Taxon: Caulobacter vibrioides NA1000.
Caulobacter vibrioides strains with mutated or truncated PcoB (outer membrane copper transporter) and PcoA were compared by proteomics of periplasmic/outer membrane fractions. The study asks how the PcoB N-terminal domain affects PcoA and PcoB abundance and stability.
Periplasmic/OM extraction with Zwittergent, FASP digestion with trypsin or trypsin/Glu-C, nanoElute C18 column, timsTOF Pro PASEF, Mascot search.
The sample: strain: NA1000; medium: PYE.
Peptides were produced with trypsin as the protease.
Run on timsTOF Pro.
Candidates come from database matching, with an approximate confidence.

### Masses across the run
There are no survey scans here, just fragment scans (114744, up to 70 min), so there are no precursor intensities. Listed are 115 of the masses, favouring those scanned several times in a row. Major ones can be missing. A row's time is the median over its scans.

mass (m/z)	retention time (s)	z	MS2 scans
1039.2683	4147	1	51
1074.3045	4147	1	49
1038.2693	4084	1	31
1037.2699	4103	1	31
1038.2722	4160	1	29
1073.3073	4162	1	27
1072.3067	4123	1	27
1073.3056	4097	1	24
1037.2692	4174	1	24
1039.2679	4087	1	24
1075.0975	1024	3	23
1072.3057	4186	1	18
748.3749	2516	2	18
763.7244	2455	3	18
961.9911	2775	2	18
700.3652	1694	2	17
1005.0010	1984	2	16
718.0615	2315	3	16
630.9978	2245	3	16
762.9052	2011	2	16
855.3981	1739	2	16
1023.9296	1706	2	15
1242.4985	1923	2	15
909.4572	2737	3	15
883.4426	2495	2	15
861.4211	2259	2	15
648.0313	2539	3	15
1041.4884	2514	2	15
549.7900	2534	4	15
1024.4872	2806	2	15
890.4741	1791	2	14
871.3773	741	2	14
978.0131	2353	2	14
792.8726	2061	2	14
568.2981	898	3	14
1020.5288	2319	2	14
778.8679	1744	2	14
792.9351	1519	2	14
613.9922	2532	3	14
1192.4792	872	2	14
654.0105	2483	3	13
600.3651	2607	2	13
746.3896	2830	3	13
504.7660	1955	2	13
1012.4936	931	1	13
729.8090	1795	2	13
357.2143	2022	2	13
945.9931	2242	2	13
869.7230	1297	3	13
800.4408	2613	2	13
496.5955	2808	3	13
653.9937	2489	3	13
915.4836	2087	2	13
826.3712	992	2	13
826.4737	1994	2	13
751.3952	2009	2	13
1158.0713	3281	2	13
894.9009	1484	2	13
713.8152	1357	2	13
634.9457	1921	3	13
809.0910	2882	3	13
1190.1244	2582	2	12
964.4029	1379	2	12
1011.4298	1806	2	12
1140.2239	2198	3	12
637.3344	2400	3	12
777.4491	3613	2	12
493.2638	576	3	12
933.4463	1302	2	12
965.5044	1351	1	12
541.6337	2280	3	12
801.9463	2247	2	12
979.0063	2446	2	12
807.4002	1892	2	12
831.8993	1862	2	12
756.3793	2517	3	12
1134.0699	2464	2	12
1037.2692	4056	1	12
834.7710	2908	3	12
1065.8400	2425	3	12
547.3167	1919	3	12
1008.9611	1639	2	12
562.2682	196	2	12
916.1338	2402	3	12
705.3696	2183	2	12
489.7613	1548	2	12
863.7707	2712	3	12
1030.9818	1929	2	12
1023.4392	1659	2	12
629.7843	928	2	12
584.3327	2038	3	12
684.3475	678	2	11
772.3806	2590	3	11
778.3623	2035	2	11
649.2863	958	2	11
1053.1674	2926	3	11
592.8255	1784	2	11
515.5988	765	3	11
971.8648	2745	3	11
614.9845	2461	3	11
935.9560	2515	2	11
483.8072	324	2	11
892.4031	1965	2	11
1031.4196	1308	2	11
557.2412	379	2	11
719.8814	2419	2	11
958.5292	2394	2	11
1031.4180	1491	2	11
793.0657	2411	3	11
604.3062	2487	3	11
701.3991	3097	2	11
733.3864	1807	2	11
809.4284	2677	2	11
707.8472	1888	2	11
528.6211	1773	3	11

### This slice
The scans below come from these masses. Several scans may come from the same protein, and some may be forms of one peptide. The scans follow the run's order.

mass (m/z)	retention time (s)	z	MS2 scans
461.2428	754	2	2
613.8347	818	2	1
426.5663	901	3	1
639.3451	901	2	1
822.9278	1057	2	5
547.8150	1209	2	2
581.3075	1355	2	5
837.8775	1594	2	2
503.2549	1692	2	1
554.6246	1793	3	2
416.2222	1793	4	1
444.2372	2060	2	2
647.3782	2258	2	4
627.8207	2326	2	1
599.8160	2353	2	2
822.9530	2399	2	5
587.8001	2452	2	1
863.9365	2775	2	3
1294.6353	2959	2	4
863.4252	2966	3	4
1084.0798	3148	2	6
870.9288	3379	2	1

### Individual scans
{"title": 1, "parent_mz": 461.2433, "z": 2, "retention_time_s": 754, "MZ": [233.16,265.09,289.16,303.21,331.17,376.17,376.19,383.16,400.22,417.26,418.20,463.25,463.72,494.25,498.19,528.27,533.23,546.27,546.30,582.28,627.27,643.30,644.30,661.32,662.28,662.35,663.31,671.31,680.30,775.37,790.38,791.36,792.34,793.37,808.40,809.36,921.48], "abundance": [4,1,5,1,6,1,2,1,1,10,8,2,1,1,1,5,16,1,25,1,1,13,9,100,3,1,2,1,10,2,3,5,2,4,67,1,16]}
Leading candidate: LFDENRK
Estimated confidence: 99%
Source protein: DNA-directed RNA polymerase subunit beta (rpoB, B8GZW7)
Identified fragments: {"233.16": "a2", "303.21": "y2", "331.17": "y5 2+", "376.19": "b3", "400.22": "y3-NH3", "417.26": "y3", "546.30": "y4", "644.30": "y5-NH3", "661.32": "y5", "775.37": "b6", "790.38": "y6-H2O", "791.36": "y6-NH3", "808.40": "y6", "921.48": "prec"}

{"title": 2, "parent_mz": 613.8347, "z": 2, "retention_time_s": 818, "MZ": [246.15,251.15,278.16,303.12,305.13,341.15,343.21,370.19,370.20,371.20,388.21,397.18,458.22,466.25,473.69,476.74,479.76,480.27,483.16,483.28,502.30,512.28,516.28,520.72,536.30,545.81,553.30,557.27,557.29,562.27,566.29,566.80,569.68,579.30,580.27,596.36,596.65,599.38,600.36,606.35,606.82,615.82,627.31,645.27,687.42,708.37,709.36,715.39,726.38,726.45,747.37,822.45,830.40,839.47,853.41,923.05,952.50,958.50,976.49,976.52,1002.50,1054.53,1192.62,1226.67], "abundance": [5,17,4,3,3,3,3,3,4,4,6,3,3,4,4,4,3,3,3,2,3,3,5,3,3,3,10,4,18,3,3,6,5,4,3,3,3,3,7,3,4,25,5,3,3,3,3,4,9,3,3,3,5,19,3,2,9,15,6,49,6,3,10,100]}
Leading candidate: LHHLVDDKIH
Estimated confidence: 99%
Source protein: DNA-directed RNA polymerase subunit beta (rpoB, B8GZW7)
Identified fragments: {"251.15": "b2", "370.20": "b3-H2O", "388.21": "b3", "479.76": "b8 2+", "483.28": "b4-H2O", "512.28": "y4", "536.30": "b9 2+", "557.29": "y9 2+", "600.36": "b5", "627.31": "y5", "708.37": "y6-H2O", "709.36": "y6-NH3", "715.39": "b6", "726.38": "y6", "830.40": "b7", "839.47": "y7", "958.50": "b8", "976.52": "y8", "1226.67": "prec"}

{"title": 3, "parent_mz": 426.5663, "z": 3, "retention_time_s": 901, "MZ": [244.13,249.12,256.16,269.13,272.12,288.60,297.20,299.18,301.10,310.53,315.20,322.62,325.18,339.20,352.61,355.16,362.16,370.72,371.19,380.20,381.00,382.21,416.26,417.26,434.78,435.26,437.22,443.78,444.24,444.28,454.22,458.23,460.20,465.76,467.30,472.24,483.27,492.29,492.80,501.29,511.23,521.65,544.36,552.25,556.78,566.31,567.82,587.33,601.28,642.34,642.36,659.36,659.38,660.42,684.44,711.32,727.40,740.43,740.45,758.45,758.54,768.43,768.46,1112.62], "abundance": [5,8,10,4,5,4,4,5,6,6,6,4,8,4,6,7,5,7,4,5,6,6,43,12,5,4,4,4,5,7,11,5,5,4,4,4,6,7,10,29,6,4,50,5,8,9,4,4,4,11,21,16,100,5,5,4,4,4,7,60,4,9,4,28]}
Leading candidate: FEDKVDKLQR
Estimated confidence: 99%
Source protein: DNA-directed RNA polymerase subunit beta (rpoB, B8GZW7)
Identified fragments: {"244.13": "DK internal", "249.12": "a2", "370.72": "y6-H2O 2+", "416.26": "y3", "434.78": "y7-H2O 2+", "435.26": "y7-NH3 2+", "472.24": "EDKV internal", "492.29": "y8-H2O 2+", "501.29": "y8 2+", "544.36": "y4", "642.36": "y5-NH3", "659.38": "y5", "758.45": "y6"}

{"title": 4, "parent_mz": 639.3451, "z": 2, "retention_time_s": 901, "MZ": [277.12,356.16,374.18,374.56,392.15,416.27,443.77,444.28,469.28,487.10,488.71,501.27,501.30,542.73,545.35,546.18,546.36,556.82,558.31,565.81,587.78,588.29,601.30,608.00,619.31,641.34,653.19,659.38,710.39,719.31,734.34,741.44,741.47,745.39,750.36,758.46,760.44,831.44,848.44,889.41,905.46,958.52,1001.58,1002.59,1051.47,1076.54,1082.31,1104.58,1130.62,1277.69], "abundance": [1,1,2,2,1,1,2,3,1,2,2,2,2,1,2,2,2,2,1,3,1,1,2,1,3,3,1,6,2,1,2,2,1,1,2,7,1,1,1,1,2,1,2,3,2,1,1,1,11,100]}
The same neutral mass as scan 3, at another charge and at about the same time. The peaks in common include that scan's y3, y5, y6 and y8 2+.
Leading candidate: FEDKVDKLQR
Estimated confidence: 99%
Source protein: DNA-directed RNA polymerase subunit beta (rpoB, B8GZW7)
Identified fragments: {"277.12": "b2", "392.15": "b3", "416.27": "y3", "501.30": "y8 2+", "556.82": "y9-H2O 2+", "565.81": "y9 2+", "601.30": "b5-H2O", "619.31": "b5", "659.38": "y5", "734.34": "b6", "758.46": "y6", "1001.58": "y8", "1130.62": "y9", "1277.69": "prec"}

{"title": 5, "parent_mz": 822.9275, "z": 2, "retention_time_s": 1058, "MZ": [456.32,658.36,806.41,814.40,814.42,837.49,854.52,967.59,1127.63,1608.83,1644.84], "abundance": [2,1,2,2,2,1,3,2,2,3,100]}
Leading candidate: SNQSTC[Carbamidomethyl]INQRPLVK
Estimated confidence: 90%
Source protein: DNA-directed RNA polymerase subunit beta (rpoB, B8GZW7)
Identified fragments: {"456.32": "y4", "658.36": "y11 2+", "814.42": "prec-NH3 2+", "837.49": "y7-NH3", "854.52": "y7", "967.59": "y8", "1127.63": "y9", "1644.84": "prec"}

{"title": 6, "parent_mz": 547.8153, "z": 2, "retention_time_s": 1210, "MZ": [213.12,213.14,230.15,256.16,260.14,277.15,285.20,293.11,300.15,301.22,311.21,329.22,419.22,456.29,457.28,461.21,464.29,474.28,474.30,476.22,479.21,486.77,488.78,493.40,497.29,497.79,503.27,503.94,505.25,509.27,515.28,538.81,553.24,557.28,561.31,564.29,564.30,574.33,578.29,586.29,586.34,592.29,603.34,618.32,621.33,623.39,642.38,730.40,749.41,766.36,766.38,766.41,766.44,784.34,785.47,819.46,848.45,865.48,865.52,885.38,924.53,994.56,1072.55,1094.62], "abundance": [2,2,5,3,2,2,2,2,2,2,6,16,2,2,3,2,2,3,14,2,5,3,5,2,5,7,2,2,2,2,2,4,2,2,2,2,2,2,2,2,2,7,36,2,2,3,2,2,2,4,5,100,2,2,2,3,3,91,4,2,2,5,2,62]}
Leading candidate: TKVYESIVR
Estimated confidence: 99%
Source protein: DNA-directed RNA polymerase subunit beta (rpoB, B8GZW7)
Identified fragments: {"230.15": "b2", "293.11": "YE internal", "301.22": "a3", "311.21": "b3-H2O", "329.22": "b3", "456.29": "y4-H2O", "457.28": "y4-NH3", "474.30": "y4", "479.21": "VYES internal", "488.78": "y8-NH3 2+", "497.29": "y8 2+", "538.81": "prec-H2O 2+", "603.34": "y5", "621.33": "b5", "766.41": "y6", "848.45": "y7-NH3", "865.48": "y7", "1094.62": "prec"}

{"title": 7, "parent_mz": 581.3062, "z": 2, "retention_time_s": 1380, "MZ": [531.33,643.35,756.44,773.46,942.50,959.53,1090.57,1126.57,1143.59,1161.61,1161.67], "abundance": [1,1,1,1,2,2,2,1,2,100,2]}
Leading candidate: AMGELESLRR
Estimated confidence: 90%
Source protein: DNA-directed RNA polymerase subunit beta (rpoB, B8GZW7)
Identified fragments: {"531.33": "y4", "643.35": "y5-NH3", "756.44": "y6-NH3", "773.46": "y6", "942.50": "y8-NH3", "959.53": "y8", "1090.57": "y9", "1161.61": "prec"}

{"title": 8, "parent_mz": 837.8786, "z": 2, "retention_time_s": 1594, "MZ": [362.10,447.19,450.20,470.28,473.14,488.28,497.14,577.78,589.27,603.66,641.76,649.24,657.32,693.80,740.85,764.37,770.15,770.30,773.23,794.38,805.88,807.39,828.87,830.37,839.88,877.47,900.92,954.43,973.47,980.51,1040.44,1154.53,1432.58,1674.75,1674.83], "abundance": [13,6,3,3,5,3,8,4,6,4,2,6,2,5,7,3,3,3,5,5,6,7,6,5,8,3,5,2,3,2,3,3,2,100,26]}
Leading candidate: MDDIEGHLEM[Oxidation]AGVNK
Estimated confidence: 90%
Source protein: DNA-directed RNA polymerase subunit beta (rpoB, B8GZW7)
Identified fragments: {"362.10": "b3", "447.19": "b8-H2O 2+", "488.28": "y5", "764.37": "y7", "805.88": "prec-CH4SO 2+", "828.87": "prec-H2O 2+", "1040.44": "b9", "1674.75": "prec"}

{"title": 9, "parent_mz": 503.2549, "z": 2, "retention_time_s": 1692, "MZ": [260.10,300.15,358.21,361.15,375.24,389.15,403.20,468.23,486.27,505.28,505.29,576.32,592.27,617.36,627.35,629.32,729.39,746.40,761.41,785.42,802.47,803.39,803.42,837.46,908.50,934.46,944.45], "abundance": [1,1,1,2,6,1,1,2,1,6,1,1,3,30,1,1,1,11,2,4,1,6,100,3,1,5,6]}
Relative to scan 7, this peptide measures about 156.10 Da lighter. Shifted by that mass: scan 7's y4 to 375.24 (y3 here), y6 to 617.36 (y5 here), y8 to 803.42 (y7 here), y9 to 934.46 (y8 here).
Leading candidate: AMGELESLR
Estimated confidence: 99%
Source protein: DNA-directed RNA polymerase subunit beta (rpoB, B8GZW7)
Identified fragments: {"260.10": "b3", "300.15": "GEL internal", "358.21": "y3-NH3", "361.15": "a4", "375.24": "y3", "389.15": "b4", "486.27": "y4-H2O", "617.36": "y5", "729.39": "y6-NH3", "746.40": "y6", "785.42": "y7-H2O", "803.42": "y7", "934.46": "y8"}

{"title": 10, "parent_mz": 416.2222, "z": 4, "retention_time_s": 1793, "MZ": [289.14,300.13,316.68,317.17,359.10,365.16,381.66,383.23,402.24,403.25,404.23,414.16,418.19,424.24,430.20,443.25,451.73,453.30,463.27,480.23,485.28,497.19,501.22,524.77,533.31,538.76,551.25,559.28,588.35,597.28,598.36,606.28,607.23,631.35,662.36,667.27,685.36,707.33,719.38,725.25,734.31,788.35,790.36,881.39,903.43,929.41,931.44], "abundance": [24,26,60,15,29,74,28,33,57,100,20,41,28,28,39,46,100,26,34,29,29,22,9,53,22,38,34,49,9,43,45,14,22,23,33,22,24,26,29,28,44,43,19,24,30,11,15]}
Leading candidate: LGKDRDDEFAILNR
Estimated confidence: 60%
Source protein: DNA-directed RNA polymerase subunit beta (rpoB, B8GZW7), if the peptide is right
Identified fragments: {"402.24": "y3", "538.76": "b9 2+", "685.36": "b6"}

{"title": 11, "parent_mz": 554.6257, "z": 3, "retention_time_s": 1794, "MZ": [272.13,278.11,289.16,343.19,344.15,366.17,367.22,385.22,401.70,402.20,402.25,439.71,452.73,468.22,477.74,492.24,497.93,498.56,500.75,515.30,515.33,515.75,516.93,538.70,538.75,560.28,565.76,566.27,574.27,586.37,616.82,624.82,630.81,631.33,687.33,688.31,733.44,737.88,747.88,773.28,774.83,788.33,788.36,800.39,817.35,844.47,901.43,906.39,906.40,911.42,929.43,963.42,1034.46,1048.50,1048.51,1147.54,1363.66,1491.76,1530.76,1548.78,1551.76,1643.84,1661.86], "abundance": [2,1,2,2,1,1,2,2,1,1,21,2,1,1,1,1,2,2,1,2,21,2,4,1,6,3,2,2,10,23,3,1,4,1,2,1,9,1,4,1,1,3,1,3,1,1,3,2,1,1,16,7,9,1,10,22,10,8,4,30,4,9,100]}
Leading candidate: LGKDRDDEFAILNR
Estimated confidence: 99%
Source protein: DNA-directed RNA polymerase subunit beta (rpoB, B8GZW7)
Identified fragments: {"289.16": "y2", "343.19": "b6 2+", "367.22": "y6 2+", "385.22": "y3-NH3", "402.25": "y3", "515.33": "y4", "516.93": "y13 3+", "538.75": "b9 2+", "565.76": "b10-NH3 2+", "574.27": "b10 2+", "586.37": "y5", "624.82": "y10 2+", "630.81": "b11 2+", "733.44": "y6", "737.88": "y12-NH3 2+", "800.39": "b7", "844.47": "y7-H2O", "911.42": "b8-H2O", "929.43": "b8", "1147.54": "b10", "1363.66": "y11", "1491.76": "y12", "1530.76": "y13-H2O", "1548.78": "y13", "1661.86": "prec"}

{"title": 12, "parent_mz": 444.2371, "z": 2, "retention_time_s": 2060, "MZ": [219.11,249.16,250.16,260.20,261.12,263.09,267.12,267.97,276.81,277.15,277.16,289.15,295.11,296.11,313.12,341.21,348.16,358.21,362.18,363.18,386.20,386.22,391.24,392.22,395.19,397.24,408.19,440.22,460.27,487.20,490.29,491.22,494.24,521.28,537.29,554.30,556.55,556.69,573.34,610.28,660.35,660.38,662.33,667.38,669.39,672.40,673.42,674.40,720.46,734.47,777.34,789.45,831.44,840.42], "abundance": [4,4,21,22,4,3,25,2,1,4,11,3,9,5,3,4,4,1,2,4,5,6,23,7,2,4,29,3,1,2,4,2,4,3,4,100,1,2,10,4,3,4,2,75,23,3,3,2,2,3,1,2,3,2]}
Leading candidate: GYIYMLK
Estimated confidence: 95%
Source protein: DNA-directed RNA polymerase subunit beta (rpoB, B8GZW7)
Identified fragments: {"260.20": "y2", "391.24": "y3", "408.19": "IYM internal", "440.22": "YIY internal", "521.28": "IYML internal", "554.30": "y4", "610.28": "b5-H2O", "667.38": "y5"}

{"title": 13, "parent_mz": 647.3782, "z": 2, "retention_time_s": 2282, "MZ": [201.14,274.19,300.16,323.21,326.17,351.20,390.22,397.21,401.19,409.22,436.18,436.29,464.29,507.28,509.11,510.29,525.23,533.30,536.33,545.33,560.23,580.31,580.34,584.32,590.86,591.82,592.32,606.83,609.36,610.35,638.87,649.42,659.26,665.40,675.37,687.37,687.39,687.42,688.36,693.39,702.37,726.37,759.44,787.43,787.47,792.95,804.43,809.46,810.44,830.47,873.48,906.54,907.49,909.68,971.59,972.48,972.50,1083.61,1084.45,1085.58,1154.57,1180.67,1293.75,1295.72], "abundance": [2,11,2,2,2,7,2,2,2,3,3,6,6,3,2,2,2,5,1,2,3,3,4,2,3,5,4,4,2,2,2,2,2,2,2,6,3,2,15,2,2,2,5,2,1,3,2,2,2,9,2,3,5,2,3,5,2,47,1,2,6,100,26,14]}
Leading candidate: LPPGVAGTIVDVR
Estimated confidence: 99%
Source protein: DNA-directed RNA polymerase subunit beta (rpoB, B8GZW7)
Identified fragments: {"274.19": "y2", "351.20": "PPGV internal", "436.29": "a5", "464.29": "b5", "533.30": "y11-H2O 2+", "638.87": "prec-NH3 2+", "675.37": "b8-H2O", "693.39": "b8", "759.44": "y7", "830.47": "y8", "1083.61": "y11", "1180.67": "y12", "1293.75": "prec"}
Probably co-isolated: LPIDAVPDITNK, charge 2, m/z 648.36; its peaks: b5 510.29, b6 609.36, y6 687.37, y9 972.50

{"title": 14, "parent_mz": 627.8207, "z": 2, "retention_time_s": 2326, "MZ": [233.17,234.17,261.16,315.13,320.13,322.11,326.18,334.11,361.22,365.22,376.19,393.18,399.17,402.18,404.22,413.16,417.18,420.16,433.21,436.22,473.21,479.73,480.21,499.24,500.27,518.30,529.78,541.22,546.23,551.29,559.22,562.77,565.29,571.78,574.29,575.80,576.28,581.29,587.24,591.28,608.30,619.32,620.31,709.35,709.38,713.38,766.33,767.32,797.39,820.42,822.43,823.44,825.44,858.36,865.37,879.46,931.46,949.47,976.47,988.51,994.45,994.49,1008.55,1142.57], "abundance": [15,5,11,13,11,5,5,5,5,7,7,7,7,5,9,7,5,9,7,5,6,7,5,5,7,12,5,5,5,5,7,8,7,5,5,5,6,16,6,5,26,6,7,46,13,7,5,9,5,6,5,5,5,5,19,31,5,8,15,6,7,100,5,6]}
Leading candidate: LFDGLTGEQFK
Estimated confidence: 99%
Source protein: DNA-directed RNA polymerase subunit beta (rpoB, B8GZW7)
Identified fragments: {"233.17": "a2", "261.16": "b2", "315.13": "GEQ internal", "320.13": "FDG internal", "376.19": "b3", "433.21": "b4", "551.29": "y4", "562.77": "y10-NH3 2+", "591.28": "y5-NH3", "608.30": "y5", "619.32": "prec-NH3 2+", "709.35": "y6", "822.43": "y7", "823.44": "y7 iso1", "879.46": "y8", "976.47": "y9-H2O", "994.49": "y9"}

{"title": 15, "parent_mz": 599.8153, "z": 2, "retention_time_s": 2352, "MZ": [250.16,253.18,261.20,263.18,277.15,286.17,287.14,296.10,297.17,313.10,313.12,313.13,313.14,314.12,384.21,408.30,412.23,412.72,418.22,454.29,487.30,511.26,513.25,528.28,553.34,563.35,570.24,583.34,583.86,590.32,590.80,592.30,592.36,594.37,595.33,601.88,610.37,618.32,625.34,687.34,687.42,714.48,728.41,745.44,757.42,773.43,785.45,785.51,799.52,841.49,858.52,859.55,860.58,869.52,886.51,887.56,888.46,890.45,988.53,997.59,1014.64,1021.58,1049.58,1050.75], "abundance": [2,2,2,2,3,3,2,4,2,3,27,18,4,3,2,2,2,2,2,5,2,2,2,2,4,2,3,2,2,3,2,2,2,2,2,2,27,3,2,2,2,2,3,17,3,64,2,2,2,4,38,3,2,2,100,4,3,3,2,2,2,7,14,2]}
Leading candidate: RPVTVGYIYM
Estimated confidence: 99%
Source protein: DNA-directed RNA polymerase subunit beta (rpoB, B8GZW7)
Identified fragments: {"297.17": "b6-NH3 2+", "313.12": "y2", "454.29": "b4", "553.34": "b5", "592.36": "b6-H2O", "610.37": "b6", "745.44": "a7", "773.43": "b7", "858.52": "a8", "886.51": "b8", "1021.58": "a9", "1049.58": "b9"}

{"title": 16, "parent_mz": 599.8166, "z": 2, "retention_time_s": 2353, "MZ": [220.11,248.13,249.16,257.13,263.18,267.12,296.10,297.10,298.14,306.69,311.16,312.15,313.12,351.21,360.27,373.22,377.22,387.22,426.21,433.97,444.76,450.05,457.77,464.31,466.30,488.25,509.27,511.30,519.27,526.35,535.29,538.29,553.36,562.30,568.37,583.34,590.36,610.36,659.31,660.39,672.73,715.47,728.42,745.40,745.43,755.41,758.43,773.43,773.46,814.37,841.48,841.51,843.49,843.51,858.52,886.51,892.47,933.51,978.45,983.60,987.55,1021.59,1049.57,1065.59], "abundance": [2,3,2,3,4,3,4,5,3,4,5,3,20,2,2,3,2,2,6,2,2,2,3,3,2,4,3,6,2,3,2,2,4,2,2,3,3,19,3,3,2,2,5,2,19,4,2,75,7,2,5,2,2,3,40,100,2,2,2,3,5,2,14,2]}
Same precursor as scan 15 and at about the same time. The peaks in common include scan 15's b6, b7, b8, b9 and y2.
Leading candidate: RPVTVGYIYM
Estimated confidence: 55%
Source protein: DNA-directed RNA polymerase subunit beta (rpoB, B8GZW7), if the peptide is right
Identified fragments: {"313.12": "y2", "387.22": "b7 2+", "426.21": "y3", "610.36": "b6", "745.43": "a7", "755.41": "b7-H2O", "773.43": "b7", "858.52": "a8", "886.51": "b8", "1049.57": "b9"}

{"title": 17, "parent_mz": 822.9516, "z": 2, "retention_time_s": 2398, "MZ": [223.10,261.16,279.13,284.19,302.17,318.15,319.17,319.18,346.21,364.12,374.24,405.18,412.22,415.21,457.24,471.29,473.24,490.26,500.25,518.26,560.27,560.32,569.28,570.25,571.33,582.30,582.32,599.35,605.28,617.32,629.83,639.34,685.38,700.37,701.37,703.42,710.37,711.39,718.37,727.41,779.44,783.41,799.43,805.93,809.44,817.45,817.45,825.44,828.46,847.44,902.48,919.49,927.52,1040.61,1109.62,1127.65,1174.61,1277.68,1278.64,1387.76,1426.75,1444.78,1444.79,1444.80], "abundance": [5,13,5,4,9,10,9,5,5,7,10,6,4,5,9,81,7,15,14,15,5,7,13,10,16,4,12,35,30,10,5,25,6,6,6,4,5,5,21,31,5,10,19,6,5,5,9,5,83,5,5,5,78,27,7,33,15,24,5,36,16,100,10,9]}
Leading candidate: SIGPYSLVTQQPLGGK
Estimated confidence: 99%
Source protein: DNA-directed RNA polymerase subunit beta (rpoB, B8GZW7)
Identified fragments: {"261.16": "y3", "374.24": "y4", "405.18": "GPYS internal", "457.24": "VTQQ internal", "471.29": "y5", "500.25": "b5-H2O", "518.26": "b5", "582.32": "y6-NH3", "599.35": "y6", "685.38": "y13-H2O 2+", "700.37": "b7-H2O", "718.37": "b7", "727.41": "y7", "779.44": "y15 2+", "799.43": "b8-H2O", "817.45": "b8", "828.46": "y8", "927.52": "y9", "1040.61": "y10", "1127.65": "y11", "1174.61": "b11", "1387.76": "y13", "1426.75": "y14-H2O", "1444.78": "y14"}

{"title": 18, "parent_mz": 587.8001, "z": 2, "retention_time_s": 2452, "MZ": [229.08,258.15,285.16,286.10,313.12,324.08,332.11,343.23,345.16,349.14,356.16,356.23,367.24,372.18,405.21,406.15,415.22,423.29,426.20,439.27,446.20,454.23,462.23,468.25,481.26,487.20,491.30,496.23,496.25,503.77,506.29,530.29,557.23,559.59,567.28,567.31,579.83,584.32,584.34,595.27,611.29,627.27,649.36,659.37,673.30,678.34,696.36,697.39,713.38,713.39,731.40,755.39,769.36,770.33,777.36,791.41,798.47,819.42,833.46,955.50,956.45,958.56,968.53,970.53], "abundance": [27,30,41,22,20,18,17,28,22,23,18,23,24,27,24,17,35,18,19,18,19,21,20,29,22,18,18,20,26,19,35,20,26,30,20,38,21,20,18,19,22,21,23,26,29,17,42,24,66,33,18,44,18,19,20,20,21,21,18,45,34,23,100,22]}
Leading candidate: SLGLNVELENS
Estimated confidence: 98%
Source protein: DNA-directed RNA polymerase subunit beta (rpoB, B8GZW7)
Identified fragments: {"258.15": "b3", "332.11": "y3-NH3", "349.14": "y3", "468.25": "b5-NH3", "567.31": "b6-NH3", "584.34": "b6", "673.30": "y6-NH3", "696.36": "b7-NH3", "713.38": "b7", "955.50": "b9", "956.45": "y9-H2O"}

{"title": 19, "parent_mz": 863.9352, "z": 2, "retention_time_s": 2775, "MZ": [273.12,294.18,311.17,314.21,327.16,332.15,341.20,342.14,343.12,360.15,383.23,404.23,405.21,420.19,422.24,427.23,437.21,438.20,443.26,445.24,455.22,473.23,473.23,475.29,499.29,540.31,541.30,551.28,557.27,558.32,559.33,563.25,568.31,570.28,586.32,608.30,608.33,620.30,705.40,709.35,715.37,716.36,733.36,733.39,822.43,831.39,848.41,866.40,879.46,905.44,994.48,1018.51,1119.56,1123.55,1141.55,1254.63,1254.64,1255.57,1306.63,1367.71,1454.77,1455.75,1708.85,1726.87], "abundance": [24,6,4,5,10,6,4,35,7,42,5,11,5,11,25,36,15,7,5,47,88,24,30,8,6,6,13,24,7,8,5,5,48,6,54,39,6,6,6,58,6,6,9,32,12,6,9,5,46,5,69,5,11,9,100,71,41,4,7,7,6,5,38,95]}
Compared with scan 14, this peptide measures about 472.23 Da heavier. Recurring here: scan 14's y4, y5, y6, y7, y8 and y9. Moved by the same mass: scan 14's b2 to 733.39 (b7 here), b3 to 848.41 (b8 here), b4 to 905.44 (b9 here).
Leading candidate: SGQSILFDGLTGEQFK
Estimated confidence: 99%
Source protein: DNA-directed RNA polymerase subunit beta (rpoB, B8GZW7)
Identified fragments: {"273.12": "b3", "294.18": "y2", "314.21": "SIL internal", "332.15": "a4", "342.14": "b4-H2O", "343.12": "b4-NH3", "360.15": "b4", "404.23": "y3-H2O", "405.21": "y3-NH3", "422.24": "y3", "445.24": "a5", "455.22": "b5-H2O", "473.23": "b5", "551.28": "y4", "568.31": "b6-H2O", "586.32": "b6", "608.30": "y5", "709.35": "y6", "715.37": "b7-H2O", "716.36": "b7-NH3", "733.39": "b7", "822.43": "y7", "831.39": "b8-NH3", "848.41": "b8", "879.46": "y8", "905.44": "b9", "994.48": "y9", "1018.51": "b10", "1119.56": "b11", "1123.55": "y10-H2O", "1141.55": "y10", "1254.64": "y11", "1367.71": "y12", "1454.77": "y13", "1726.87": "prec"}

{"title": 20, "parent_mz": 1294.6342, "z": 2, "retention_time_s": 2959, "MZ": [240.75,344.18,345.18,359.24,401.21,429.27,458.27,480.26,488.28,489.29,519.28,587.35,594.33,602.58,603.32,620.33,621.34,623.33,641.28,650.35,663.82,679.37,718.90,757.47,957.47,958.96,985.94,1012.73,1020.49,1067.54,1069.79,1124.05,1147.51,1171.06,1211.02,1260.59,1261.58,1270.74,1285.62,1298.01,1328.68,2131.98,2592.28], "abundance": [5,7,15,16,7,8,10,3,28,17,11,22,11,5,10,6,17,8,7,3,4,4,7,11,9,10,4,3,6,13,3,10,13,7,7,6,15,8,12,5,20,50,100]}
Leading candidate: LTEIYGPDEELPDTEEGLVELAR
Estimated confidence: 90%
Source protein: DNA-directed RNA polymerase subunit beta (rpoB, B8GZW7)
Identified fragments: {"344.18": "b3", "359.24": "y3", "488.28": "y4", "587.35": "y5", "620.33": "b5", "757.47": "y7", "1147.51": "b10", "1260.59": "b11", "1285.62": "prec-H2O 2+", "1328.68": "y12", "2131.98": "y19"}

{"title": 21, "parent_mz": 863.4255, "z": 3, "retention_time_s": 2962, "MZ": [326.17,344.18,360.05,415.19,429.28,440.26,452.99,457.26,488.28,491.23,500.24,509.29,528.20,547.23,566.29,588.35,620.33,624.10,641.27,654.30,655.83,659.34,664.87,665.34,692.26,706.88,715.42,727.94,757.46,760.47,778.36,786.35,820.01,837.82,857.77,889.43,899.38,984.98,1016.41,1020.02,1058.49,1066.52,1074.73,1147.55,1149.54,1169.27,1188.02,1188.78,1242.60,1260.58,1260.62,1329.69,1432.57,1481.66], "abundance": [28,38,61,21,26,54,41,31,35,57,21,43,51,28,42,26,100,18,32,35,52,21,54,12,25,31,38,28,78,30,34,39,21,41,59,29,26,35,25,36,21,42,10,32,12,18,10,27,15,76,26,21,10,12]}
Same neutral mass as scan 20, at another charge and at about the same time. The peaks in common include that scan's b3, b5, b11, y4 and y7.
Leading candidate: LTEIYGPDEELPDTEEGLVELAR
Estimated confidence: 90%
Source protein: DNA-directed RNA polymerase subunit beta (rpoB, B8GZW7)
Identified fragments: {"326.17": "b3-H2O", "344.18": "b3", "457.26": "b4", "488.28": "y4", "620.33": "b5", "655.83": "y12-H2O 2+", "659.34": "b6-H2O", "757.46": "y7", "857.77": "prec-NH3 3+", "889.43": "b8", "984.98": "y18 2+", "1066.52": "y19 2+", "1242.60": "b11-H2O", "1260.62": "b11"}

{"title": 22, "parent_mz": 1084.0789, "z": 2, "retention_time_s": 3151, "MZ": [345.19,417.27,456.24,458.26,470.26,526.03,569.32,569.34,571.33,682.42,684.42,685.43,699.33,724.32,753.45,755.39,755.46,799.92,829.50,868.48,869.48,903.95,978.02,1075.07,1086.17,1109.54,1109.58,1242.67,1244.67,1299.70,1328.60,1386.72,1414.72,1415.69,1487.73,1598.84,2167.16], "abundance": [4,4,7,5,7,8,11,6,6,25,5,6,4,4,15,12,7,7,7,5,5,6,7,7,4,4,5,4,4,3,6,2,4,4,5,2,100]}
Leading candidate: IVAGDIIADGPSTELGELALGR
Estimated confidence: 90%
Source protein: DNA-directed RNA polymerase subunit beta (rpoB, B8GZW7)
Identified fragments: {"456.24": "b5", "569.32": "b6", "682.42": "b7", "753.45": "b8", "799.92": "y16 2+", "868.48": "b9", "869.48": "b9 iso1", "978.02": "y20 2+", "1075.07": "prec-H2O 2+", "1109.58": "b12", "1242.67": "y12", "1299.70": "y13", "1414.72": "y14", "1598.84": "y16", "2167.16": "prec"}

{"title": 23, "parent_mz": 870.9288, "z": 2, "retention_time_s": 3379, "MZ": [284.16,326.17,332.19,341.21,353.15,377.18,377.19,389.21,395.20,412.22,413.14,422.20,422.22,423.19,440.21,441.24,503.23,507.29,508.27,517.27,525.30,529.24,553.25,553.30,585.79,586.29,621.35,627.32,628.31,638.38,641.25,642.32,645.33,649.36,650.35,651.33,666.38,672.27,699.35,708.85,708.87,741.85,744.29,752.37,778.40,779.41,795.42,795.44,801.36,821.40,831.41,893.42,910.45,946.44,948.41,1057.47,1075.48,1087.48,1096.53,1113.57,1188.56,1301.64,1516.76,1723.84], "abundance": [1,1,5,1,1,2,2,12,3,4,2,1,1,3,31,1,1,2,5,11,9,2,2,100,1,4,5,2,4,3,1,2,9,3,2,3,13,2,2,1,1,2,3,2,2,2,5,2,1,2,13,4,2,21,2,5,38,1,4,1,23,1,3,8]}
Leading candidate: [Gln->pyro-Glu]-QITNLLEDWQQGGQK
Estimated confidence: 99%
Source protein: DNA-directed RNA polymerase subunit beta (rpoB, B8GZW7)
Identified fragments: {"326.17": "b3", "332.19": "y3", "341.21": "NLL internal", "389.21": "y4", "412.22": "a4", "422.20": "b4-H2O", "423.19": "b4-NH3", "440.21": "b4", "517.27": "y5", "525.30": "a5", "529.24": "y9-H2O 2+", "553.30": "b5", "585.79": "y10-H2O 2+", "628.31": "y6-NH3", "638.38": "a6", "642.32": "y11-H2O 2+", "645.33": "y6", "649.36": "b6-NH3", "651.33": "y11 2+", "666.38": "b6", "699.35": "y12-H2O 2+", "778.40": "b7-NH3", "795.42": "b7", "831.41": "y7", "893.42": "b8-NH3", "910.45": "b8", "946.44": "y8", "1057.47": "y9-H2O", "1075.48": "y9", "1096.53": "b9", "1188.56": "y10", "1301.64": "y11"}

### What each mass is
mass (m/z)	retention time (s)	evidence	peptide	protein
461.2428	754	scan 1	LFDENRK	rpoB
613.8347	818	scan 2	LHHLVDDKIH	rpoB
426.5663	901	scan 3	FEDKVDKLQR	rpoB
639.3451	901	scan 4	FEDKVDKLQR	rpoB
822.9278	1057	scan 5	SNQSTC[Carbamidomethyl]INQRPLVK	rpoB
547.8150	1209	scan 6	TKVYESIVR	rpoB
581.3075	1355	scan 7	AMGELESLRR	rpoB
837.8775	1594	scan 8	MDDIEGHLEM[Oxidation]AGVNK	rpoB
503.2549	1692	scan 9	AMGELESLR	rpoB
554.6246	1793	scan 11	LGKDRDDEFAILNR	rpoB
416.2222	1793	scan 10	LGKDRDDEFAILNR (uncertain)	rpoB, if the peptide is right
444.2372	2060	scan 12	GYIYMLK	rpoB
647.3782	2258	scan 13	LPPGVAGTIVDVR	rpoB
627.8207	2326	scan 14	LFDGLTGEQFK	rpoB
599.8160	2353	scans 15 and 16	RPVTVGYIYM	rpoB
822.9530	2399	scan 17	SIGPYSLVTQQPLGGK	rpoB
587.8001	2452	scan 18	SLGLNVELENS	rpoB
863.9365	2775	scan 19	SGQSILFDGLTGEQFK	rpoB
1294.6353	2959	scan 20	LTEIYGPDEELPDTEEGLVELAR	rpoB
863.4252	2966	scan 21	LTEIYGPDEELPDTEEGLVELAR	rpoB
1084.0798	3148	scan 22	IVAGDIIADGPSTELGELALGR	rpoB
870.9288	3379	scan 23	[Gln->pyro-Glu]-QITNLLEDWQQGGQK	rpoB

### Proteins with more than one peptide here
- Scans 1, 2, 3, 4, 5, 6, 7, 8, 9, 11, 12, 13, 14, 15, 17, 18, 19, 20, 21, 22 and 23: 19 peptides of DNA-directed RNA polymerase subunit beta (rpoB, B8GZW7). These scans cover residues 765-778, 783-804, 926-938, 962-975, 1025-1041, 1047-1056, 1145-1159, 1166-1188, 1206-1258, 1261-1276, 1316-1324 and 1346-1356 of its 1356 residues. Scans 10 and 16 may belong here too.